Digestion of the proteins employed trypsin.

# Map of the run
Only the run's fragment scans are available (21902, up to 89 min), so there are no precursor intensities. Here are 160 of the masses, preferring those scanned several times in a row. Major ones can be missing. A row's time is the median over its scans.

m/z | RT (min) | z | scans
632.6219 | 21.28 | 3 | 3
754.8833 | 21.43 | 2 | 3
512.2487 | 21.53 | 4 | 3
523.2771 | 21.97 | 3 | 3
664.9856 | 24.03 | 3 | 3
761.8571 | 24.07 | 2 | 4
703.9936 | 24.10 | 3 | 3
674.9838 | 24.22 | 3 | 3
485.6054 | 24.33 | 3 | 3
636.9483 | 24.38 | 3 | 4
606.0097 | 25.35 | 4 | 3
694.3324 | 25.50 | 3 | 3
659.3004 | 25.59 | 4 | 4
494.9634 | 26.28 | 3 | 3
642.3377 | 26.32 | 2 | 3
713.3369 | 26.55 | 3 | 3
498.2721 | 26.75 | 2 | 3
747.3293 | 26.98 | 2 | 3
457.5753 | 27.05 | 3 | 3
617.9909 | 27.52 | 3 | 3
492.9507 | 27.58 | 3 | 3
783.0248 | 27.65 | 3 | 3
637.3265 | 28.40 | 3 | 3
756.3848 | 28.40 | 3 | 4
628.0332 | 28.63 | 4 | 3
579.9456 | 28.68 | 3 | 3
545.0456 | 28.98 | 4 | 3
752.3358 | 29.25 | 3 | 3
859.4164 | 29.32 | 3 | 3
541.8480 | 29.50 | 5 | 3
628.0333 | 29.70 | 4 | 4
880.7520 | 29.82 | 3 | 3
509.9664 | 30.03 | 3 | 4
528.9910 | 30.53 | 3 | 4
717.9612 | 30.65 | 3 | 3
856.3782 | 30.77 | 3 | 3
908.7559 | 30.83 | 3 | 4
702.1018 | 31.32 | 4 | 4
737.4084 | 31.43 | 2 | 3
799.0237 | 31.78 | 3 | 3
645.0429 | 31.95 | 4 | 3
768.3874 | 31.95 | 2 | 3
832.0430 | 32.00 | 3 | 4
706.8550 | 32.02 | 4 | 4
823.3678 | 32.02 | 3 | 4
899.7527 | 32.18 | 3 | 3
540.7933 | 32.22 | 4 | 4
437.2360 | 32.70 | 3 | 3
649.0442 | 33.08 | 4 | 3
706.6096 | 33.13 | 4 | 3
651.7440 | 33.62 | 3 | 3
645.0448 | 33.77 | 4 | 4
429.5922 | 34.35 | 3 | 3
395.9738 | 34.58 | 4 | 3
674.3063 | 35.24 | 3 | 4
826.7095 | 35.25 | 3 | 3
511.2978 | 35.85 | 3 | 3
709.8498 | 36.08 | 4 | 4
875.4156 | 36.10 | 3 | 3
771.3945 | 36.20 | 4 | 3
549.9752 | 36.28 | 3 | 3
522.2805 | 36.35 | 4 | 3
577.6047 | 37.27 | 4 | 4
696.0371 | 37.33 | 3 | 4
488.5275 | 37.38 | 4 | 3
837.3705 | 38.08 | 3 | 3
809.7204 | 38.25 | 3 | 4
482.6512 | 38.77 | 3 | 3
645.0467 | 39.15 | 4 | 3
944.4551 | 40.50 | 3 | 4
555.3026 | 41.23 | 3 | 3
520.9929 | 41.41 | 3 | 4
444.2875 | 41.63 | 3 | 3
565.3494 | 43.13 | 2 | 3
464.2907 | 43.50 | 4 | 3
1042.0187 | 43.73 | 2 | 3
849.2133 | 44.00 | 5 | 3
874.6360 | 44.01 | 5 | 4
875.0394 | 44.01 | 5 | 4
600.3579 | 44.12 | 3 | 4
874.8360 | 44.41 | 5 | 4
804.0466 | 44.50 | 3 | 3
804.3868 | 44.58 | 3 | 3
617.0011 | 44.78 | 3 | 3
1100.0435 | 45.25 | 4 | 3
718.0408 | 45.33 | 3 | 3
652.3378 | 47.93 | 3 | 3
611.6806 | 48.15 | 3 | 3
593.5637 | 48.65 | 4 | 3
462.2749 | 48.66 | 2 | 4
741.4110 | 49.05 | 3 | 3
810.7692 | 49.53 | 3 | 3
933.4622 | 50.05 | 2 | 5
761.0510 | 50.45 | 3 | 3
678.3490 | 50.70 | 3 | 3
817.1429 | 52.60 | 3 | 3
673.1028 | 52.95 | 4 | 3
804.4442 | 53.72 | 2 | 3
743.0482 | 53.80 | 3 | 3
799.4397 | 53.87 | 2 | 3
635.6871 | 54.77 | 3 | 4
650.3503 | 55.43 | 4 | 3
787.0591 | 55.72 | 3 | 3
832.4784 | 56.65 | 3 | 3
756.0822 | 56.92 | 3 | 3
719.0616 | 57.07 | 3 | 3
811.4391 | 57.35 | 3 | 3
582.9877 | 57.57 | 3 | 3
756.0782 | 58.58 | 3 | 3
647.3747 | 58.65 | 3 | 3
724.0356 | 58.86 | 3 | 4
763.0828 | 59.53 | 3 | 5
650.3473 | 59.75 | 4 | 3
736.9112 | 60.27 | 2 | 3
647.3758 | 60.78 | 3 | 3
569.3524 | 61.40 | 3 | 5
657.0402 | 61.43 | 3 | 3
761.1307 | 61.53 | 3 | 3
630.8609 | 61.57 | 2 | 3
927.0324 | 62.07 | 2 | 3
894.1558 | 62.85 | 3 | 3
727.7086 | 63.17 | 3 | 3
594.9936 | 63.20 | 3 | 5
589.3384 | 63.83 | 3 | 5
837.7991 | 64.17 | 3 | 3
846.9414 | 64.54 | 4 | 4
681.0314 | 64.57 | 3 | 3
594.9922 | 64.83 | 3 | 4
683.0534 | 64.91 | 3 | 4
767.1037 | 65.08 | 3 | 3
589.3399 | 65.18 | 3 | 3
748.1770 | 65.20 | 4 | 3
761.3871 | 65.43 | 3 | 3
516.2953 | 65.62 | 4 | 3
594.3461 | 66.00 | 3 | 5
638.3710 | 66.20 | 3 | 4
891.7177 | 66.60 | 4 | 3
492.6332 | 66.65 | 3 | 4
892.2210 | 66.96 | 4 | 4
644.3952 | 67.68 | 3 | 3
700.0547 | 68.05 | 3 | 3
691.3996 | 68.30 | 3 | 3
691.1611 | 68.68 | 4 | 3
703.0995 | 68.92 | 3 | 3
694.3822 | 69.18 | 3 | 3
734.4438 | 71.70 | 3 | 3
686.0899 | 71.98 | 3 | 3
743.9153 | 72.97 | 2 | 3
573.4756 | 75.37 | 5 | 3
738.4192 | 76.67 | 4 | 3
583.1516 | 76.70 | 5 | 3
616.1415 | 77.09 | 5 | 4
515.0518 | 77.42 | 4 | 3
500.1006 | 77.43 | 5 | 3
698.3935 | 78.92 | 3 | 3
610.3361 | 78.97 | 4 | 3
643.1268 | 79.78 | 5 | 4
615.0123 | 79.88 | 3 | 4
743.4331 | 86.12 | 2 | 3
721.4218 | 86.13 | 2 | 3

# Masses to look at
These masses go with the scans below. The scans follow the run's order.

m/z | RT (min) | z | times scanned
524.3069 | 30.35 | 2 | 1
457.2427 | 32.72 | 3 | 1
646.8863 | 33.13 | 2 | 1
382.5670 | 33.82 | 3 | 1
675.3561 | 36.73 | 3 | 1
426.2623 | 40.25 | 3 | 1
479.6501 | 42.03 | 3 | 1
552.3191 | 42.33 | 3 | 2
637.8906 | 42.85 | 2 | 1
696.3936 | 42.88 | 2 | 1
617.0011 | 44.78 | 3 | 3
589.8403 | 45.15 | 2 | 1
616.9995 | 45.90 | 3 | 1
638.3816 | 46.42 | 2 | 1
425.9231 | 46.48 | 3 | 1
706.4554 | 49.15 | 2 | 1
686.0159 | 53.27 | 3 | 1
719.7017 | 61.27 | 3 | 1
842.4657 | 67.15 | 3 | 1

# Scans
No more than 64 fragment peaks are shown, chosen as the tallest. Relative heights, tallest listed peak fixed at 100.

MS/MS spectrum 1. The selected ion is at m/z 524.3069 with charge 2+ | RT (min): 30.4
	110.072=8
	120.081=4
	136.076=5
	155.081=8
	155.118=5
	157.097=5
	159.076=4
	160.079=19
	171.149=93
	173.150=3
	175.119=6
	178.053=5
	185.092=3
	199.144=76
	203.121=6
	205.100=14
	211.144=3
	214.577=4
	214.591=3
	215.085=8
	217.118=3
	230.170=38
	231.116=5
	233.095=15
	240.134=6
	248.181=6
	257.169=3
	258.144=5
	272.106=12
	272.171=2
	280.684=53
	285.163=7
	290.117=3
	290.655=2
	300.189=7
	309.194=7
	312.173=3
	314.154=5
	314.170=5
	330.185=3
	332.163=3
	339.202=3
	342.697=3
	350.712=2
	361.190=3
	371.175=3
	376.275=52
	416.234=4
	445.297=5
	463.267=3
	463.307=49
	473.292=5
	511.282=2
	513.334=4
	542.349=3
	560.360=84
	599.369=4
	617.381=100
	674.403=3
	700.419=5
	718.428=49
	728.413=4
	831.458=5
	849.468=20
Assigned peaks: 376.275 -> y1, 463.307 -> y2, 560.360 -> y3, 617.381 -> y4, 309.194 -> y4++, 718.428 -> y5, 849.468 -> y6, 199.144 -> b2, 330.185 -> b3, 445.297 -> y2-H2O, 542.349 -> y3-H2O, 599.369 -> y4-H2O, 300.189 -> y4-H2O++, 700.419 -> y5-H2O, 350.712 -> y5-H2O++, 831.458 -> y6-H2O, 416.234 -> y6-H2O++, 312.173 -> b3-H2O, 171.149 -> a2, 155.081 -> internal GP, 157.097 -> internal PS-CO, 159.076 -> internal TG, 185.092 -> internal PS, 203.121 -> internal VM-CO, 205.100 -> internal MT-CO, 215.085 -> internal MT-H2O, 231.116 -> internal VM, 233.095 -> internal MT, 272.106 -> internal MTG-H2O, 290.117 -> internal MTG, 314.154 -> internal VMT-H2O, 332.163 -> internal VMT, 230.170 -> cleaved tag
Candidate: VVMTGPSK[+229.1629] (confidence 0.99)

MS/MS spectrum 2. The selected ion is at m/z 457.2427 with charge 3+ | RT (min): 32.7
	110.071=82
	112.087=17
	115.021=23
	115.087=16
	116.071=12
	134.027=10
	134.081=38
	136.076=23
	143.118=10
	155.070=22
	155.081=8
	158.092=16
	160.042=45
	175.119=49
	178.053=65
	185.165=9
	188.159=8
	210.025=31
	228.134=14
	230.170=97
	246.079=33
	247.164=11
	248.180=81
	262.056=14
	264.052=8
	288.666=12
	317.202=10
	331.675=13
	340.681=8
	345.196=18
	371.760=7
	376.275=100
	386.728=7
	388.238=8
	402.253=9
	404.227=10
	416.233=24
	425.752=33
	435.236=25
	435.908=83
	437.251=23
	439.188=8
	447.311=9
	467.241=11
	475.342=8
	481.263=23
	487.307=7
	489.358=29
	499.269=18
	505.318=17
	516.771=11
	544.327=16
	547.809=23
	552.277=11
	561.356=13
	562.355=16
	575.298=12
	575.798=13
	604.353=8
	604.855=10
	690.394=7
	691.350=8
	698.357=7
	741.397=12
Assigned peaks: 175.119 -> y1, 437.251 -> y3, 552.277 -> y4, 404.227 -> y6++, 345.196 -> b1, 416.233 -> b2, 467.241 -> b6++, 158.092 -> y1-NH3, 691.350 -> y5-NH3, 499.269 -> b3-CH4SO, 317.202 -> a1, 388.238 -> a2, 435.908 -> p-CH4SO+++, 112.087 -> R-NH3 immonium, 136.076 -> Y immonium, 230.170 -> cleaved tag
Candidate: [+229.1629]-DAM[+15.9949]VRDYVR (confidence 0.75)

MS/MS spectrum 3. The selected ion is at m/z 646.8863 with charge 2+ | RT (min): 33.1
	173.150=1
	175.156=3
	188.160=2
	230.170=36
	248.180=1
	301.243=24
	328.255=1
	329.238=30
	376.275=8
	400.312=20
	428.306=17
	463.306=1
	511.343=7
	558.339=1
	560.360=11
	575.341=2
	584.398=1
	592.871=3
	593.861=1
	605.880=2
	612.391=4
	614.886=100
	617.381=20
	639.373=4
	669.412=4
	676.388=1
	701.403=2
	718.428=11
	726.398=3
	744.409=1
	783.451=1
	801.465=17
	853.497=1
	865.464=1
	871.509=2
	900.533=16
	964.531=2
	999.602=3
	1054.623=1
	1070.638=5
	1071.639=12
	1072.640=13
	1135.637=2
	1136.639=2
Against scan 1, the neutral mass is about 245.16 Da heavier. The peaks in common include that scan's y1, y2, y3, y4 and y5. Shifted by that mass: that scan's b3 to 575.341.
Assigned peaks: 376.275 -> y1, 463.306 -> y2, 560.360 -> y3, 617.381 -> y4, 718.428 -> y5, 865.464 -> y6, 964.531 -> y7, 329.238 -> b1, 428.306 -> b2, 575.341 -> b3, 676.388 -> b4, 701.403 -> y5-NH3, 801.465 -> y6-CH4SO, 900.533 -> y7-CH4SO, 511.343 -> b3-CH4SO, 612.391 -> b4-CH4SO, 669.412 -> b5-CH4SO, 853.497 -> b7-CH4SO, 301.243 -> a1, 400.312 -> a2, 614.886 -> p-CH4SO++, 230.170 -> cleaved tag
Candidate: [+229.1629]-VVM[+15.9949]TGPSK[+229.1629] (confidence 0.99)

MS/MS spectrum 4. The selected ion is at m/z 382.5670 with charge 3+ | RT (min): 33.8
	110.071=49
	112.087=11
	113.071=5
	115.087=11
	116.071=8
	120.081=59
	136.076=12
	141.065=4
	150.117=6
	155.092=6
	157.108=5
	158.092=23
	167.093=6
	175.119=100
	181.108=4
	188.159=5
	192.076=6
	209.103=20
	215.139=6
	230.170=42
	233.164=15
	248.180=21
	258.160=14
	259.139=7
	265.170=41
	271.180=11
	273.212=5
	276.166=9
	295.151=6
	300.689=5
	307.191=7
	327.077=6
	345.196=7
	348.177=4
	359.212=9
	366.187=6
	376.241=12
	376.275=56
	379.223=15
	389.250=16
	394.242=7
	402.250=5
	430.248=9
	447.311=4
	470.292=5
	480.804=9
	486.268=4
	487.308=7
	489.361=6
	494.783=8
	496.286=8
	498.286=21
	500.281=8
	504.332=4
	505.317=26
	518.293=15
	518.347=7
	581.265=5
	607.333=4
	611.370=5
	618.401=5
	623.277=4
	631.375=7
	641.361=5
Assigned peaks: 175.119 -> y1, 276.166 -> y2, 389.250 -> y3, 518.293 -> y4, 631.375 -> y5, 394.242 -> y6++, 359.212 -> b1, 258.160 -> b2++, 379.223 -> b4++, 157.108 -> y1-H2O, 158.092 -> y1-NH3, 259.139 -> y2-NH3, 500.281 -> y4-H2O, 498.286 -> b2-NH3, 611.370 -> b3-NH3, 112.087 -> R-NH3 immonium, 230.170 -> cleaved tag
Candidate: [+229.1629]-ERIELTR (confidence 0.98)

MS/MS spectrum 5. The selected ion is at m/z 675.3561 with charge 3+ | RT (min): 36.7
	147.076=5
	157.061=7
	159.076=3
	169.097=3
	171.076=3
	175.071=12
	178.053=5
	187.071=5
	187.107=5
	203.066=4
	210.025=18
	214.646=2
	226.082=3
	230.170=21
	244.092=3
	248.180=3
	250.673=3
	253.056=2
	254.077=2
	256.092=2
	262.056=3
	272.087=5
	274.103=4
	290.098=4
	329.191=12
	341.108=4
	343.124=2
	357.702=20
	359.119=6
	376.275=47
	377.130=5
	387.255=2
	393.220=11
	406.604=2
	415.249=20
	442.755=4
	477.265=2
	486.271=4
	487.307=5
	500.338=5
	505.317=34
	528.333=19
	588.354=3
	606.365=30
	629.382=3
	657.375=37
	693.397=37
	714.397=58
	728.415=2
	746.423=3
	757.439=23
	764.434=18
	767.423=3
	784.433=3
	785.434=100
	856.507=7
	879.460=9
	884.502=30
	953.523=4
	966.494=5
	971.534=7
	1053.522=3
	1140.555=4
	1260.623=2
Assigned peaks: 376.275 -> y1, 505.317 -> y2, 606.365 -> y3, 693.397 -> y4, 764.434 -> y5, 879.460 -> y6, 966.494 -> y7, 1053.522 -> y8, 1140.555 -> y9, 415.249 -> b2, 528.333 -> b3, 657.375 -> b4, 714.397 -> b5, 785.434 -> b6, 884.502 -> b7, 971.534 -> b8, 1260.623 -> b11, 487.307 -> y2-H2O, 588.354 -> y3-H2O, 746.423 -> y5-H2O, 767.423 -> b6-H2O, 953.523 -> b8-H2O, 387.255 -> a2, 500.338 -> a3, 629.382 -> a4, 757.439 -> a6, 856.507 -> a7, 147.076 -> internal SS-CO, 157.061 -> internal SS-H2O, 159.076 -> internal AS, 169.097 -> internal VS-H2O, 175.071 -> internal SS, 187.071 -> internal EG, 187.107 -> internal VS, 203.066 -> internal SD, 256.092 -> internal SDA-H2O, 272.087 -> internal SSD-H2O, 274.103 -> internal SDA, 290.098 -> internal SSD, 377.130 -> internal SSSD, 230.170 -> cleaved tag
Candidate: [+229.1629]-GQIEGAVSSSDASTEK[+229.1629] (confidence 0.99)

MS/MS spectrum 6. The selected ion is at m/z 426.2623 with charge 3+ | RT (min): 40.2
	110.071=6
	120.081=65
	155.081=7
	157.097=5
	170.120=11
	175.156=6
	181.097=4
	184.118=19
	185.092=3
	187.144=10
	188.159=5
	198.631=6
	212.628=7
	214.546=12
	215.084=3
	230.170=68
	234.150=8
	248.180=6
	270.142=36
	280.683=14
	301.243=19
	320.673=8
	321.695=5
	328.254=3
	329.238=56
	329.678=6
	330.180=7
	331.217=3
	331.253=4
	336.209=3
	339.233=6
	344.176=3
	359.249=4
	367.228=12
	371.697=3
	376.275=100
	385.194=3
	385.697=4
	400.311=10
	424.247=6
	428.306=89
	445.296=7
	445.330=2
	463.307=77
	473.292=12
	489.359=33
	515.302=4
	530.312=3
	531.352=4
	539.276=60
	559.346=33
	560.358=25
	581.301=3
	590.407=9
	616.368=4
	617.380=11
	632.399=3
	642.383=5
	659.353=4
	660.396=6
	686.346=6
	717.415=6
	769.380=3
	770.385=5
Relative to scan 1, the neutral mass is about 229.17 Da heavier. The peaks in common include scan 1's y1, y2, y3 and y4. Shifted by that mass: that scan's b2 to 428.306, b3 to 559.346.
Assigned peaks: 376.275 -> y1, 463.307 -> y2, 560.358 -> y3, 280.683 -> y3++, 617.380 -> y4, 329.238 -> b1, 428.306 -> b2, 559.346 -> b3, 660.396 -> b4, 717.415 -> b5, 359.249 -> y1-NH3, 445.296 -> y2-H2O, 642.383 -> b4-H2O, 301.243 -> a1, 400.311 -> a2, 531.352 -> a3, 632.399 -> a4, 155.081 -> internal GP, 157.097 -> internal PS-CO, 185.092 -> internal PS, 230.170 -> cleaved tag
Candidate: [+229.1629]-VVMTGPSK[+229.1629] (confidence 0.99)

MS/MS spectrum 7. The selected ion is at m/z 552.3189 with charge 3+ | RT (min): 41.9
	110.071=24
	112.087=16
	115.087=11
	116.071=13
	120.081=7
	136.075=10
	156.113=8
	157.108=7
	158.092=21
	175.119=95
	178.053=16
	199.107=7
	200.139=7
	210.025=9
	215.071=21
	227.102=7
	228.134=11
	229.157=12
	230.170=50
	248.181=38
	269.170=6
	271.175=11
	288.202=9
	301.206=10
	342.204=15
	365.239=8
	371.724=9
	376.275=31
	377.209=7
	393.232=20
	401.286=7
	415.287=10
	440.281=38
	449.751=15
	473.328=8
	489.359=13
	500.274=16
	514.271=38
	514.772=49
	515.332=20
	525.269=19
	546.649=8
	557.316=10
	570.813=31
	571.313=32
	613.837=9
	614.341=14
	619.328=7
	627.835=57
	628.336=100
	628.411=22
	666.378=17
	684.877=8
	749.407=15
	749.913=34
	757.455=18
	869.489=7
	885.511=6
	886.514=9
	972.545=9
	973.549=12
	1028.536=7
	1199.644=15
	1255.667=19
Assigned peaks: 175.119 -> y1, 288.202 -> y2, 401.286 -> y3, 515.332 -> y4, 628.411 -> y5, 757.455 -> y6, 885.511 -> y7, 972.545 -> y8, 301.206 -> b1, 229.157 -> b2++, 342.204 -> b4++, 449.751 -> b6++, 514.271 -> b7++, 570.813 -> b8++, 627.835 -> b9++, 157.108 -> y1-H2O, 158.092 -> y1-NH3, 271.175 -> y2-NH3, 440.281 -> b2-NH3, 269.170 -> b3-NH3++, 666.378 -> b4-NH3, 377.209 -> b5-NH3++, 546.649 -> p-NH3+++, 112.087 -> R-NH3 immonium, 230.170 -> cleaved tag, 571.313 -> b8++ M+1
Candidate: [+229.1629]-ARPESQELNILR (confidence 0.99)

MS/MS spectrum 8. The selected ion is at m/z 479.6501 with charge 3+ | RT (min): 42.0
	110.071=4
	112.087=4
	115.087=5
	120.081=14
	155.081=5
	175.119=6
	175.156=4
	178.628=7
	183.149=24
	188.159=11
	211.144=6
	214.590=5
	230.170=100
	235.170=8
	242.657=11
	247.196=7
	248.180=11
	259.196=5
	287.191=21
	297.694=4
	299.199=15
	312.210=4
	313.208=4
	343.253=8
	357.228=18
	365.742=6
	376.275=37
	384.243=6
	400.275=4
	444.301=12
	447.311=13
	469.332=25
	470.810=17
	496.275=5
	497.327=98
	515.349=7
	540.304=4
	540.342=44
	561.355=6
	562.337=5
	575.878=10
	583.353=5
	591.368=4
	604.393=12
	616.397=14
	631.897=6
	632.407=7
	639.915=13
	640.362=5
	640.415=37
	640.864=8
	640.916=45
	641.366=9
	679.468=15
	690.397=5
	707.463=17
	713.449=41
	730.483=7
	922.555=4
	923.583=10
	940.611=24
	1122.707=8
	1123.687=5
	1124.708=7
Assigned peaks: 376.275 -> y1, 365.742 -> y4++, 940.611 -> y6, 470.810 -> y6++, 575.878 -> y8++, 287.191 -> b1, 384.243 -> b2, 497.327 -> b3, 707.463 -> b5, 515.349 -> y2-NH3, 616.397 -> y3-NH3, 713.449 -> y4-NH3, 357.228 -> y4-NH3++, 923.583 -> y6-NH3, 259.196 -> a1, 469.332 -> a3, 679.468 -> a5, 112.087 -> R-NH3 immonium, 230.170 -> cleaved tag
Candidate: [+229.1629]-GPIPLPTRK[+229.1629] (confidence 0.99)

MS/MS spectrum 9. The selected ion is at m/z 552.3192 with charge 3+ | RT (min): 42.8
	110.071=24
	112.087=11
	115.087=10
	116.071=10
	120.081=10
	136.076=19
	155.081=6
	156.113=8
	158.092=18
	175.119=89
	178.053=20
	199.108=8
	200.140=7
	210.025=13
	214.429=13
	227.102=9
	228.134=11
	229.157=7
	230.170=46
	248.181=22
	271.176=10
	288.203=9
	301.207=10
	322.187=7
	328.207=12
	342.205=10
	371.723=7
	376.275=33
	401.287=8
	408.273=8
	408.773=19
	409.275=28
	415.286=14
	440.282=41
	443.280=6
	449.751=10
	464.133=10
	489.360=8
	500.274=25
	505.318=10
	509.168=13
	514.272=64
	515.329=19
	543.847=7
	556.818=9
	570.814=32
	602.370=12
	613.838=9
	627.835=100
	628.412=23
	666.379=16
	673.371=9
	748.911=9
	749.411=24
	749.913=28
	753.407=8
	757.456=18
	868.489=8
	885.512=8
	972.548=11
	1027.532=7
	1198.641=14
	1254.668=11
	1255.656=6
The same precursor as scan 7. Recurring here: that scan's y1, y2, y3, y4, y5, y6, y7 and y8.
Assigned peaks: 175.119 -> y1, 288.203 -> y2, 401.287 -> y3, 515.329 -> y4, 628.412 -> y5, 757.456 -> y6, 885.512 -> y7, 972.548 -> y8, 1198.641 -> y10, 301.207 -> b1, 229.157 -> b2++, 342.205 -> b4++, 449.751 -> b6++, 1027.532 -> b7, 514.272 -> b7++, 570.814 -> b8++, 1254.668 -> b9, 627.835 -> b9++, 158.092 -> y1-NH3, 271.176 -> y2-NH3, 868.489 -> y7-NH3, 440.282 -> b2-NH3, 666.379 -> b4-NH3, 753.407 -> b5-NH3, 199.108 -> internal PE-CO, 200.140 -> internal LN-CO, 227.102 -> internal PE, 228.134 -> internal LN, 112.087 -> R-NH3 immonium, 230.170 -> cleaved tag
Candidate: [+229.1629]-ARPESQELNILR (confidence 0.99)

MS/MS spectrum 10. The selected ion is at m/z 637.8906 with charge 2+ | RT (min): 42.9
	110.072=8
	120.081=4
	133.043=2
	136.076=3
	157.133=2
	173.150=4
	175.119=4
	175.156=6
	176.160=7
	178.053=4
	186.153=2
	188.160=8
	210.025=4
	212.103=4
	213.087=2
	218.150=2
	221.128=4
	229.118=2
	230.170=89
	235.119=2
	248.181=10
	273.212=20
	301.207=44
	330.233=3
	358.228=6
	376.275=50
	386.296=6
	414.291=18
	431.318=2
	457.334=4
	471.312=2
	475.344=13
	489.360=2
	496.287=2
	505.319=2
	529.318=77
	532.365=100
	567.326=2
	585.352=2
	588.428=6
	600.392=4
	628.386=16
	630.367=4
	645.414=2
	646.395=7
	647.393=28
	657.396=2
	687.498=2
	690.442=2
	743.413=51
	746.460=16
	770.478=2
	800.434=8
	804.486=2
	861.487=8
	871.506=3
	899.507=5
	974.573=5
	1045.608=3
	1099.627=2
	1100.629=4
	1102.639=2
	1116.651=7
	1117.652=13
Assigned peaks: 376.275 -> y1, 532.365 -> y3, 647.393 -> y4, 746.460 -> y5, 861.487 -> y6, 974.573 -> y7, 301.207 -> b1, 414.291 -> b2, 529.318 -> b3, 628.386 -> b4, 743.413 -> b5, 899.507 -> b7, 630.367 -> y4-NH3, 273.212 -> a1, 386.296 -> a2, 600.392 -> a4, 871.506 -> a7, 229.118 -> internal LD, 230.170 -> cleaved tag
Candidate: [+229.1629]-ALDVDVGK[+229.1629] (confidence 0.70)

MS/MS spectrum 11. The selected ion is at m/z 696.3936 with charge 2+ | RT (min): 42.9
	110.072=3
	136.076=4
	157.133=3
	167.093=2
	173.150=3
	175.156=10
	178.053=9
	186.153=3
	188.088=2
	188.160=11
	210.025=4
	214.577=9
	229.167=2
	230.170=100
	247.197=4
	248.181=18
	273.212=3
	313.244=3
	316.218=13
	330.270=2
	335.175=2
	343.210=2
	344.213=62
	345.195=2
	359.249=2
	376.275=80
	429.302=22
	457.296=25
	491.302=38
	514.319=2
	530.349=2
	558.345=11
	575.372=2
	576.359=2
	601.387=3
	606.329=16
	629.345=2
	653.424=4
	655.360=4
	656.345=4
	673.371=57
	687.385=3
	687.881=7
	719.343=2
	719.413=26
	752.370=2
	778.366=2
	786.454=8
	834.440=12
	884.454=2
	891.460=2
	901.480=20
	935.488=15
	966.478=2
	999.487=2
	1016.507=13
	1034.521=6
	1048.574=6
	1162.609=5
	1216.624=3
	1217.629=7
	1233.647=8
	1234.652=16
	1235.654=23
Assigned peaks: 376.275 -> y1, 491.302 -> y2, 606.329 -> y3, 719.413 -> y4, 834.440 -> y5, 935.488 -> y6, 1048.574 -> y7, 344.213 -> b1, 457.296 -> b2, 558.345 -> b3, 673.371 -> b4, 786.454 -> b5, 901.480 -> b6, 1016.507 -> b7, 359.249 -> y1-NH3, 655.360 -> b4-H2O, 656.345 -> b4-NH3, 884.454 -> b6-NH3, 999.487 -> b7-NH3, 316.218 -> a1, 429.302 -> a2, 530.349 -> a3, 687.385 -> p-H2O++, 687.881 -> p-NH3++, 230.170 -> cleaved tag
Candidate: [+229.1629]-NITDIDDK[+229.1629] (confidence 0.99)

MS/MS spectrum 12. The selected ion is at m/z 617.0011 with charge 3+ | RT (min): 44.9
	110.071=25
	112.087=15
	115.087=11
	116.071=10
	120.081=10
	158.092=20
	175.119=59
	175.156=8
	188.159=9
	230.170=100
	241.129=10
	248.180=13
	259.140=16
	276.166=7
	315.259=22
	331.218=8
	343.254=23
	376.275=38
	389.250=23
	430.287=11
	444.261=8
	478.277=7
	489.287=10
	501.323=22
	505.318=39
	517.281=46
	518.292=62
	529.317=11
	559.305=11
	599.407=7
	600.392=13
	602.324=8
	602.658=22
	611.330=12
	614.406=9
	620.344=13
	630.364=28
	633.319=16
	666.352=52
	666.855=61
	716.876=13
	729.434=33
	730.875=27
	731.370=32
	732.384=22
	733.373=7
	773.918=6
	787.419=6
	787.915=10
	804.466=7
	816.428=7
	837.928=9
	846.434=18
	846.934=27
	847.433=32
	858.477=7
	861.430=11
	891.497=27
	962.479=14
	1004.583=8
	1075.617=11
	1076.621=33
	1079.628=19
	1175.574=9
Assigned peaks: 175.119 -> y1, 276.166 -> y2, 389.250 -> y3, 518.292 -> y4, 633.319 -> y5, 732.384 -> y6, 861.430 -> y7, 962.479 -> y8, 666.855 -> y11++, 331.218 -> b1, 517.281 -> b3, 630.364 -> b4, 444.261 -> b6++, 559.305 -> b8++, 666.352 -> b10++, 730.875 -> b11++, 787.419 -> b12++, 158.092 -> y1-NH3, 259.140 -> y2-NH3, 489.287 -> a3, 611.330 -> p-NH3+++, 112.087 -> R-NH3 immonium, 230.170 -> cleaved tag, 731.370 -> b11++ M+1, 787.915 -> b12++ M+1
Candidate: [+229.1629]-TGELTRTEVDELTR (confidence 0.99)

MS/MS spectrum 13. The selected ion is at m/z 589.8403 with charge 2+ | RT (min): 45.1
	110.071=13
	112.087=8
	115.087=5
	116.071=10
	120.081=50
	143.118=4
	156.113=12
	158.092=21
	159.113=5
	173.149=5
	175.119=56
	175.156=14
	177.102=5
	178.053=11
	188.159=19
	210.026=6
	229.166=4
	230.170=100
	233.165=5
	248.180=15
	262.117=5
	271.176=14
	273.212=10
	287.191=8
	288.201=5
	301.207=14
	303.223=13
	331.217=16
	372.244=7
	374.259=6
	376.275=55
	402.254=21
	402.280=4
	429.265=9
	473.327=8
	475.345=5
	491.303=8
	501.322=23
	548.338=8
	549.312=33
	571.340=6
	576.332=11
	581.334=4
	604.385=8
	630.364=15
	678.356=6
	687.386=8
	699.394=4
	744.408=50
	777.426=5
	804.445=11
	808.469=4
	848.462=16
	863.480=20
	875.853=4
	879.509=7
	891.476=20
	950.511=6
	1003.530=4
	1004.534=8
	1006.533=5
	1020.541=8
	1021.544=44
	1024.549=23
Assigned peaks: 175.119 -> y1, 288.201 -> y2, 549.312 -> y5, 678.356 -> y6, 777.426 -> y7, 848.462 -> y8, 331.217 -> b1, 402.254 -> b2, 501.322 -> b3, 630.364 -> b4, 687.386 -> b5, 744.408 -> b6, 891.476 -> b7, 158.092 -> y1-NH3, 271.176 -> y2-NH3, 303.223 -> a1, 374.259 -> a2, 473.327 -> a3, 863.480 -> a7, 262.117 -> internal GGF, 112.087 -> R-NH3 immonium, 120.081 -> F immonium, 230.170 -> cleaved tag
Candidate: [+229.1629]-TAVEGGFLR (confidence 0.99)

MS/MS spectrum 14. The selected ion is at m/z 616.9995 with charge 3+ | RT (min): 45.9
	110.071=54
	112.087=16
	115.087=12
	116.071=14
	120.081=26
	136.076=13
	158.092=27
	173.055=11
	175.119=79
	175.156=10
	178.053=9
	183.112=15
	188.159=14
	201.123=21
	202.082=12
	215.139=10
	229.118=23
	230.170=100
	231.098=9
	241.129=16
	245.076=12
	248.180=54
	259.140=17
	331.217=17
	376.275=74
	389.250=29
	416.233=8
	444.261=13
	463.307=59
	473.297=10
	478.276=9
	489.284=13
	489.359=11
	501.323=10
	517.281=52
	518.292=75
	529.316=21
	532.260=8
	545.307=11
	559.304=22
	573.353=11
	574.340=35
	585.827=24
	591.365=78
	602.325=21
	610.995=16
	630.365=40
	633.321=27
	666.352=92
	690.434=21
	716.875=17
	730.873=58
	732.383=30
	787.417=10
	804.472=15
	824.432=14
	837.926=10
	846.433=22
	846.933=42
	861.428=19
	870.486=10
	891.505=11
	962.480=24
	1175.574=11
Same precursor as scan 12. Shared peaks include that scan's b12++, y1, y3, y4, y5, y6, y7 and y8.
Assigned peaks: 175.119 -> y1, 389.250 -> y3, 518.292 -> y4, 633.321 -> y5, 732.383 -> y6, 861.428 -> y7, 962.480 -> y8, 331.217 -> b1, 517.281 -> b3, 630.365 -> b4, 444.261 -> b6++, 559.304 -> b8++, 666.352 -> b10++, 730.873 -> b11++, 787.417 -> b12++, 158.092 -> y1-NH3, 259.140 -> y2-NH3, 870.486 -> b6-NH3, 489.284 -> a3, 610.995 -> p-H2O+++, 201.123 -> internal EV-CO, 215.139 -> internal LT, 229.118 -> internal EV, 231.098 -> internal TE, 245.076 -> internal DE, 112.087 -> R-NH3 immonium, 230.170 -> cleaved tag
Candidate: [+229.1629]-TGELTRTEVDELTR (confidence 0.99)

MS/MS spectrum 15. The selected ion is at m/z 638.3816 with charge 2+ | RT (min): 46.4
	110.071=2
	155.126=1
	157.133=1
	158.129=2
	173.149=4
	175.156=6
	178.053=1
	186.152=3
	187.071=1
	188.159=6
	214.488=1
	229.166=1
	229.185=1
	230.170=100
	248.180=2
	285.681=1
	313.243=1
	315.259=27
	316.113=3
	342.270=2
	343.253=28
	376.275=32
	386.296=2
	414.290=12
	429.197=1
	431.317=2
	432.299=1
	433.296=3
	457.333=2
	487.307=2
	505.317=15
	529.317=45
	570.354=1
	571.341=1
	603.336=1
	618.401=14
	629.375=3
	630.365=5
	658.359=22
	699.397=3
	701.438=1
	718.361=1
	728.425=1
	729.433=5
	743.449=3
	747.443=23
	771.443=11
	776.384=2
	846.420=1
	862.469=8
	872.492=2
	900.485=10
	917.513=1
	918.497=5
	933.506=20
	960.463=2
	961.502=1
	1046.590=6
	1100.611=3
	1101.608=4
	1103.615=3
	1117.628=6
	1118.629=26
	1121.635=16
Assigned peaks: 376.275 -> y1, 505.317 -> y2, 618.401 -> y3, 747.443 -> y4, 862.469 -> y5, 933.506 -> y6, 343.253 -> b1, 414.290 -> b2, 529.317 -> b3, 658.359 -> b4, 771.443 -> b5, 900.485 -> b6, 487.307 -> y2-H2O, 729.433 -> y4-H2O, 315.259 -> a1, 386.296 -> a2, 630.365 -> a4, 743.449 -> a5, 872.492 -> a6, 629.375 -> p-H2O++, 187.071 -> internal AD, 316.113 -> internal ADE, 429.197 -> internal ADEL, 230.170 -> cleaved tag
Candidate: [+229.1629]-IADELEK[+229.1629] (confidence 0.99)
Likely interfering peptide: [+229.1629]-MLEDQNLISAHGK[+229.1629]/3 at m/z 638.69, with 433.296 -> y2, 570.354 -> y3, 603.336 -> b3, 718.361 -> b4, 728.425 -> y5, 846.420 -> b5, 960.463 -> b6

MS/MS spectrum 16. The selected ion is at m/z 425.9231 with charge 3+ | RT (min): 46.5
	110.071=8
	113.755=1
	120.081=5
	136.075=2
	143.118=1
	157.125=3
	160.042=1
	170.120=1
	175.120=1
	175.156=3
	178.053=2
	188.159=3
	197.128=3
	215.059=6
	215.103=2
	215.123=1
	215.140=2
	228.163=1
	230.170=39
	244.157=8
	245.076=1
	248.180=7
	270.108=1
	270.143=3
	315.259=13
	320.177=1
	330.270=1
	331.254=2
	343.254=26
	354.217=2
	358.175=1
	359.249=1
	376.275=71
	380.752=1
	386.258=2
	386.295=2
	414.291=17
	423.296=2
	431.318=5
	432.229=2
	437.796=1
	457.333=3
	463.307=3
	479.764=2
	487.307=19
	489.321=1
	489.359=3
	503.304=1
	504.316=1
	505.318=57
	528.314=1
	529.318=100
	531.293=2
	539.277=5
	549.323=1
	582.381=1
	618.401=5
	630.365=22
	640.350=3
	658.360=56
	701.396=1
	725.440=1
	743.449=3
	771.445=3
Same neutral mass as scan 15, at another charge and at about the same time. Recurring here: scan 15's b1, b2, b3, b4, b5, y1, y2 and y3.
Assigned peaks: 376.275 -> y1, 505.318 -> y2, 618.401 -> y3, 343.254 -> b1, 414.291 -> b2, 529.318 -> b3, 658.360 -> b4, 771.445 -> b5, 359.249 -> y1-NH3, 487.307 -> y2-H2O, 244.157 -> y2-H2O++, 640.350 -> b4-H2O, 315.259 -> a1, 386.295 -> a2, 630.365 -> a4, 743.449 -> a5, 245.076 -> internal DE, 230.170 -> cleaved tag
Candidate: [+229.1629]-IADELEK[+229.1629] (confidence 0.98)

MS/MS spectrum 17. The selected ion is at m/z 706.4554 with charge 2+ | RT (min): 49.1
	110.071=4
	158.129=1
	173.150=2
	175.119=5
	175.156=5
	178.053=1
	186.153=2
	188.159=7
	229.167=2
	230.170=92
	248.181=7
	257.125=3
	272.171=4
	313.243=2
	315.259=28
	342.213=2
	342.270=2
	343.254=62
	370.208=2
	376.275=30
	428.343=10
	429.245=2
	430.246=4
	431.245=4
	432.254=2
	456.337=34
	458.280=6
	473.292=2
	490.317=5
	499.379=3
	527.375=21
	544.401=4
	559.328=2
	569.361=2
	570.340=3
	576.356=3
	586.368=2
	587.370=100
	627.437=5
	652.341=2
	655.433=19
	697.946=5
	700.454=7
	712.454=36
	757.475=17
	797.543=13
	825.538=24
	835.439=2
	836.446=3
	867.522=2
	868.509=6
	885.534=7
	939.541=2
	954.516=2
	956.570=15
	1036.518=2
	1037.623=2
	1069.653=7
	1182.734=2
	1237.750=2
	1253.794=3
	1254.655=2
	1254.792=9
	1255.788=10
Assigned peaks: 376.275 -> y1, 490.317 -> y2, 587.370 -> y3, 700.454 -> y4, 757.475 -> y5, 885.534 -> y6, 956.570 -> y7, 1069.653 -> y8, 343.254 -> b1, 456.337 -> b2, 527.375 -> b3, 655.433 -> b4, 712.454 -> b5, 825.538 -> b6, 473.292 -> y2-NH3, 569.361 -> y3-H2O, 570.340 -> y3-NH3, 342.213 -> y4-NH3++, 868.509 -> y6-NH3, 939.541 -> y7-NH3, 315.259 -> a1, 428.343 -> a2, 499.379 -> a3, 627.437 -> a4, 797.543 -> a6, 697.946 -> p-NH3++, 257.125 -> internal AQG, 370.208 -> internal IAQG, 230.170 -> cleaved tag
Candidate: [+229.1629]-LIAQGLPNK[+229.1629] (confidence 0.99)

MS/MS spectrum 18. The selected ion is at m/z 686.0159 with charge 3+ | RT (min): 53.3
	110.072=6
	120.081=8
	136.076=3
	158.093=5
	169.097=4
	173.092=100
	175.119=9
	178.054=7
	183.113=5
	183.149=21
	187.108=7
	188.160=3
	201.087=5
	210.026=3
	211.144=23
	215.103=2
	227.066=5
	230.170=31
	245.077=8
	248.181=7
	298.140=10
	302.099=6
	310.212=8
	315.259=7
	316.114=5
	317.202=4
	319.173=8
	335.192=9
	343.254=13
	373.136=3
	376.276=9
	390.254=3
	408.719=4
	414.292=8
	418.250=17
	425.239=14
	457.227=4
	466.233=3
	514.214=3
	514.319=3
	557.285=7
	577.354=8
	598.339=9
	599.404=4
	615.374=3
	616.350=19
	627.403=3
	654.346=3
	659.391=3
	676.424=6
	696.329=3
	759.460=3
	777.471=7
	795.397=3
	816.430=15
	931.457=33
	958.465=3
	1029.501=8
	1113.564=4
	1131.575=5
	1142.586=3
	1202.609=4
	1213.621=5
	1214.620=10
Assigned peaks: 173.092 -> y2, 317.202 -> b1, 418.250 -> b2, 616.350 -> b4, 816.430 -> b6, 931.457 -> b7, 1131.575 -> b9, 1202.609 -> b10, 598.339 -> b4-H2O, 1113.564 -> b9-H2O, 390.254 -> a2, 302.099 -> internal DEG, 310.212 -> internal PLV, 316.114 -> internal AED, 373.136 -> internal DEGA, 425.239 -> internal PLVD, 457.227 -> internal LVDE, 514.214 -> internal PTAED, 230.170 -> cleaved tag
Candidate: [+229.1629]-STPTAEDVTAPLVDEGAPG (confidence 0.90)

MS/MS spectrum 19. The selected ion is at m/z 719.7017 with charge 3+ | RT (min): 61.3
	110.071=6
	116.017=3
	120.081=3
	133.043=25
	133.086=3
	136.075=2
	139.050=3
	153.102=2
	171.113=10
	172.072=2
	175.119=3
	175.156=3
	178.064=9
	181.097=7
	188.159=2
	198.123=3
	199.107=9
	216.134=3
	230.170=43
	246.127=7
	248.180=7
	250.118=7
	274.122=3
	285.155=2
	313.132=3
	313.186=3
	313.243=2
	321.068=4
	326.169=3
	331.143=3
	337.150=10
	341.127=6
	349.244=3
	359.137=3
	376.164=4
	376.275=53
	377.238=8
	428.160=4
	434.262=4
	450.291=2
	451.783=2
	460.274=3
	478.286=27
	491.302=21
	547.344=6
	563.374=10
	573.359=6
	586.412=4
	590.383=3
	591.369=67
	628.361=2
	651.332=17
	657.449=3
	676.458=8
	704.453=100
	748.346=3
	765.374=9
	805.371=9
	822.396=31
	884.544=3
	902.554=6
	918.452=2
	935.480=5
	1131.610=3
Assigned peaks: 376.275 -> y1, 491.302 -> y2, 651.332 -> y3, 326.169 -> y3++, 765.374 -> y4, 822.396 -> y5, 935.480 -> y6, 377.238 -> b1, 478.286 -> b2, 591.369 -> b3, 704.453 -> b4, 902.554 -> b6, 748.346 -> y4-NH3, 805.371 -> y5-NH3, 918.452 -> y6-NH3, 460.274 -> b2-H2O, 573.359 -> b3-H2O, 884.544 -> b6-H2O, 349.244 -> a1, 450.291 -> a2, 563.374 -> a3, 676.458 -> a4, 171.113 -> internal LG, 172.072 -> internal GN, 181.097 -> internal PT-H2O, 199.107 -> internal PT, 246.127 -> internal C[+57.0215]L-CO, 274.122 -> internal C[+57.0215]L, 285.155 -> internal LGN, 321.068 -> internal C[+57.0215]C[+57.0215], 331.143 -> internal C[+57.0215]LG, 341.127 -> internal PTC[+57.0215]-H2O, 359.137 -> internal PTC[+57.0215], 120.081 -> F immonium, 133.043 -> C(cam) immonium, 230.170 -> cleaved tag
Candidate: [+229.1629]-FTLLPTC[+57.0215]C[+57.0215]LGNC[+57.0215]DK[+229.1629] (confidence 0.99)

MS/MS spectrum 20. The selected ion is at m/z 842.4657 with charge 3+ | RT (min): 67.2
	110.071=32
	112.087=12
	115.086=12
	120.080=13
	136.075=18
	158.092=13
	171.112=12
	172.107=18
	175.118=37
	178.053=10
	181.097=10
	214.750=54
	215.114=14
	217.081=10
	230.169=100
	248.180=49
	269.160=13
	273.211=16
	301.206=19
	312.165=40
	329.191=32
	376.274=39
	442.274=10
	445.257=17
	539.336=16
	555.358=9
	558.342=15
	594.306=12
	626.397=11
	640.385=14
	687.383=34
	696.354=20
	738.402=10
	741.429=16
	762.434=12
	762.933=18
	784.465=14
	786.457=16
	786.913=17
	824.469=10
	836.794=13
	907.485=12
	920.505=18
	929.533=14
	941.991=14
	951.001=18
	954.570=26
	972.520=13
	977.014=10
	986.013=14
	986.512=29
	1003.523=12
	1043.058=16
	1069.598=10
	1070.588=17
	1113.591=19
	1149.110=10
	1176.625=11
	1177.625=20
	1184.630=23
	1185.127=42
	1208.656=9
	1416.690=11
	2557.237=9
Assigned peaks: 175.118 -> y1, 329.191 -> y3, 442.274 -> y4, 555.358 -> y5, 626.397 -> y6, 784.465 -> y8, 954.570 -> y10, 1069.598 -> y11, 762.434 -> y15++, 301.206 -> b1, 445.257 -> b3, 558.342 -> b4, 687.383 -> b5, 786.457 -> b6, 986.013 -> b18++, 158.092 -> y1-NH3, 215.114 -> y2-NH3, 312.165 -> y3-NH3, 1208.656 -> y12-NH3, 941.991 -> b17-NH3++, 977.014 -> b18-H2O++, 273.211 -> a1, 836.794 -> p-NH3+++, 112.087 -> R-NH3 immonium, 230.169 -> cleaved tag, 762.933 -> y15++ M+1, 986.512 -> b18++ M+1
Candidate: [+229.1629]-ASGLEVSENAIRDGIASAILPGR (confidence 0.99)

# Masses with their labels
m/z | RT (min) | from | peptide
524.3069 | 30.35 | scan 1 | VVMTGPSK[+229.1629]
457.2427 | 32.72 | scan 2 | [+229.1629]-DAM[+15.9949]VRDYVR (uncertain)
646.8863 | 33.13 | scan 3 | [+229.1629]-VVM[+15.9949]TGPSK[+229.1629]
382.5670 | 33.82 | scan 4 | [+229.1629]-ERIELTR
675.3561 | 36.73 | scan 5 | [+229.1629]-GQIEGAVSSSDASTEK[+229.1629]
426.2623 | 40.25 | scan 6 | [+229.1629]-VVMTGPSK[+229.1629]
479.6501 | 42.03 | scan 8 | [+229.1629]-GPIPLPTRK[+229.1629]
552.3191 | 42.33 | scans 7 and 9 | [+229.1629]-ARPESQELNILR
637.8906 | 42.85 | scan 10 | [+229.1629]-ALDVDVGK[+229.1629] (uncertain)
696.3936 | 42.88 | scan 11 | [+229.1629]-NITDIDDK[+229.1629]
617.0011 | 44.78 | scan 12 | [+229.1629]-TGELTRTEVDELTR
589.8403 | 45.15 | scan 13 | [+229.1629]-TAVEGGFLR
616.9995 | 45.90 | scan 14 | [+229.1629]-TGELTRTEVDELTR
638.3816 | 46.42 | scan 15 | [+229.1629]-IADELEK[+229.1629]
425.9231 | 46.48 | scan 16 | [+229.1629]-IADELEK[+229.1629]
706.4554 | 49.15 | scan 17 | [+229.1629]-LIAQGLPNK[+229.1629]
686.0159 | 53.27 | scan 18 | [+229.1629]-STPTAEDVTAPLVDEGAPG
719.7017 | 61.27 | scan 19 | [+229.1629]-FTLLPTC[+57.0215]C[+57.0215]LGNC[+57.0215]DK[+229.1629]
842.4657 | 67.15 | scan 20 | [+229.1629]-ASGLEVSENAIRDGIASAILPGR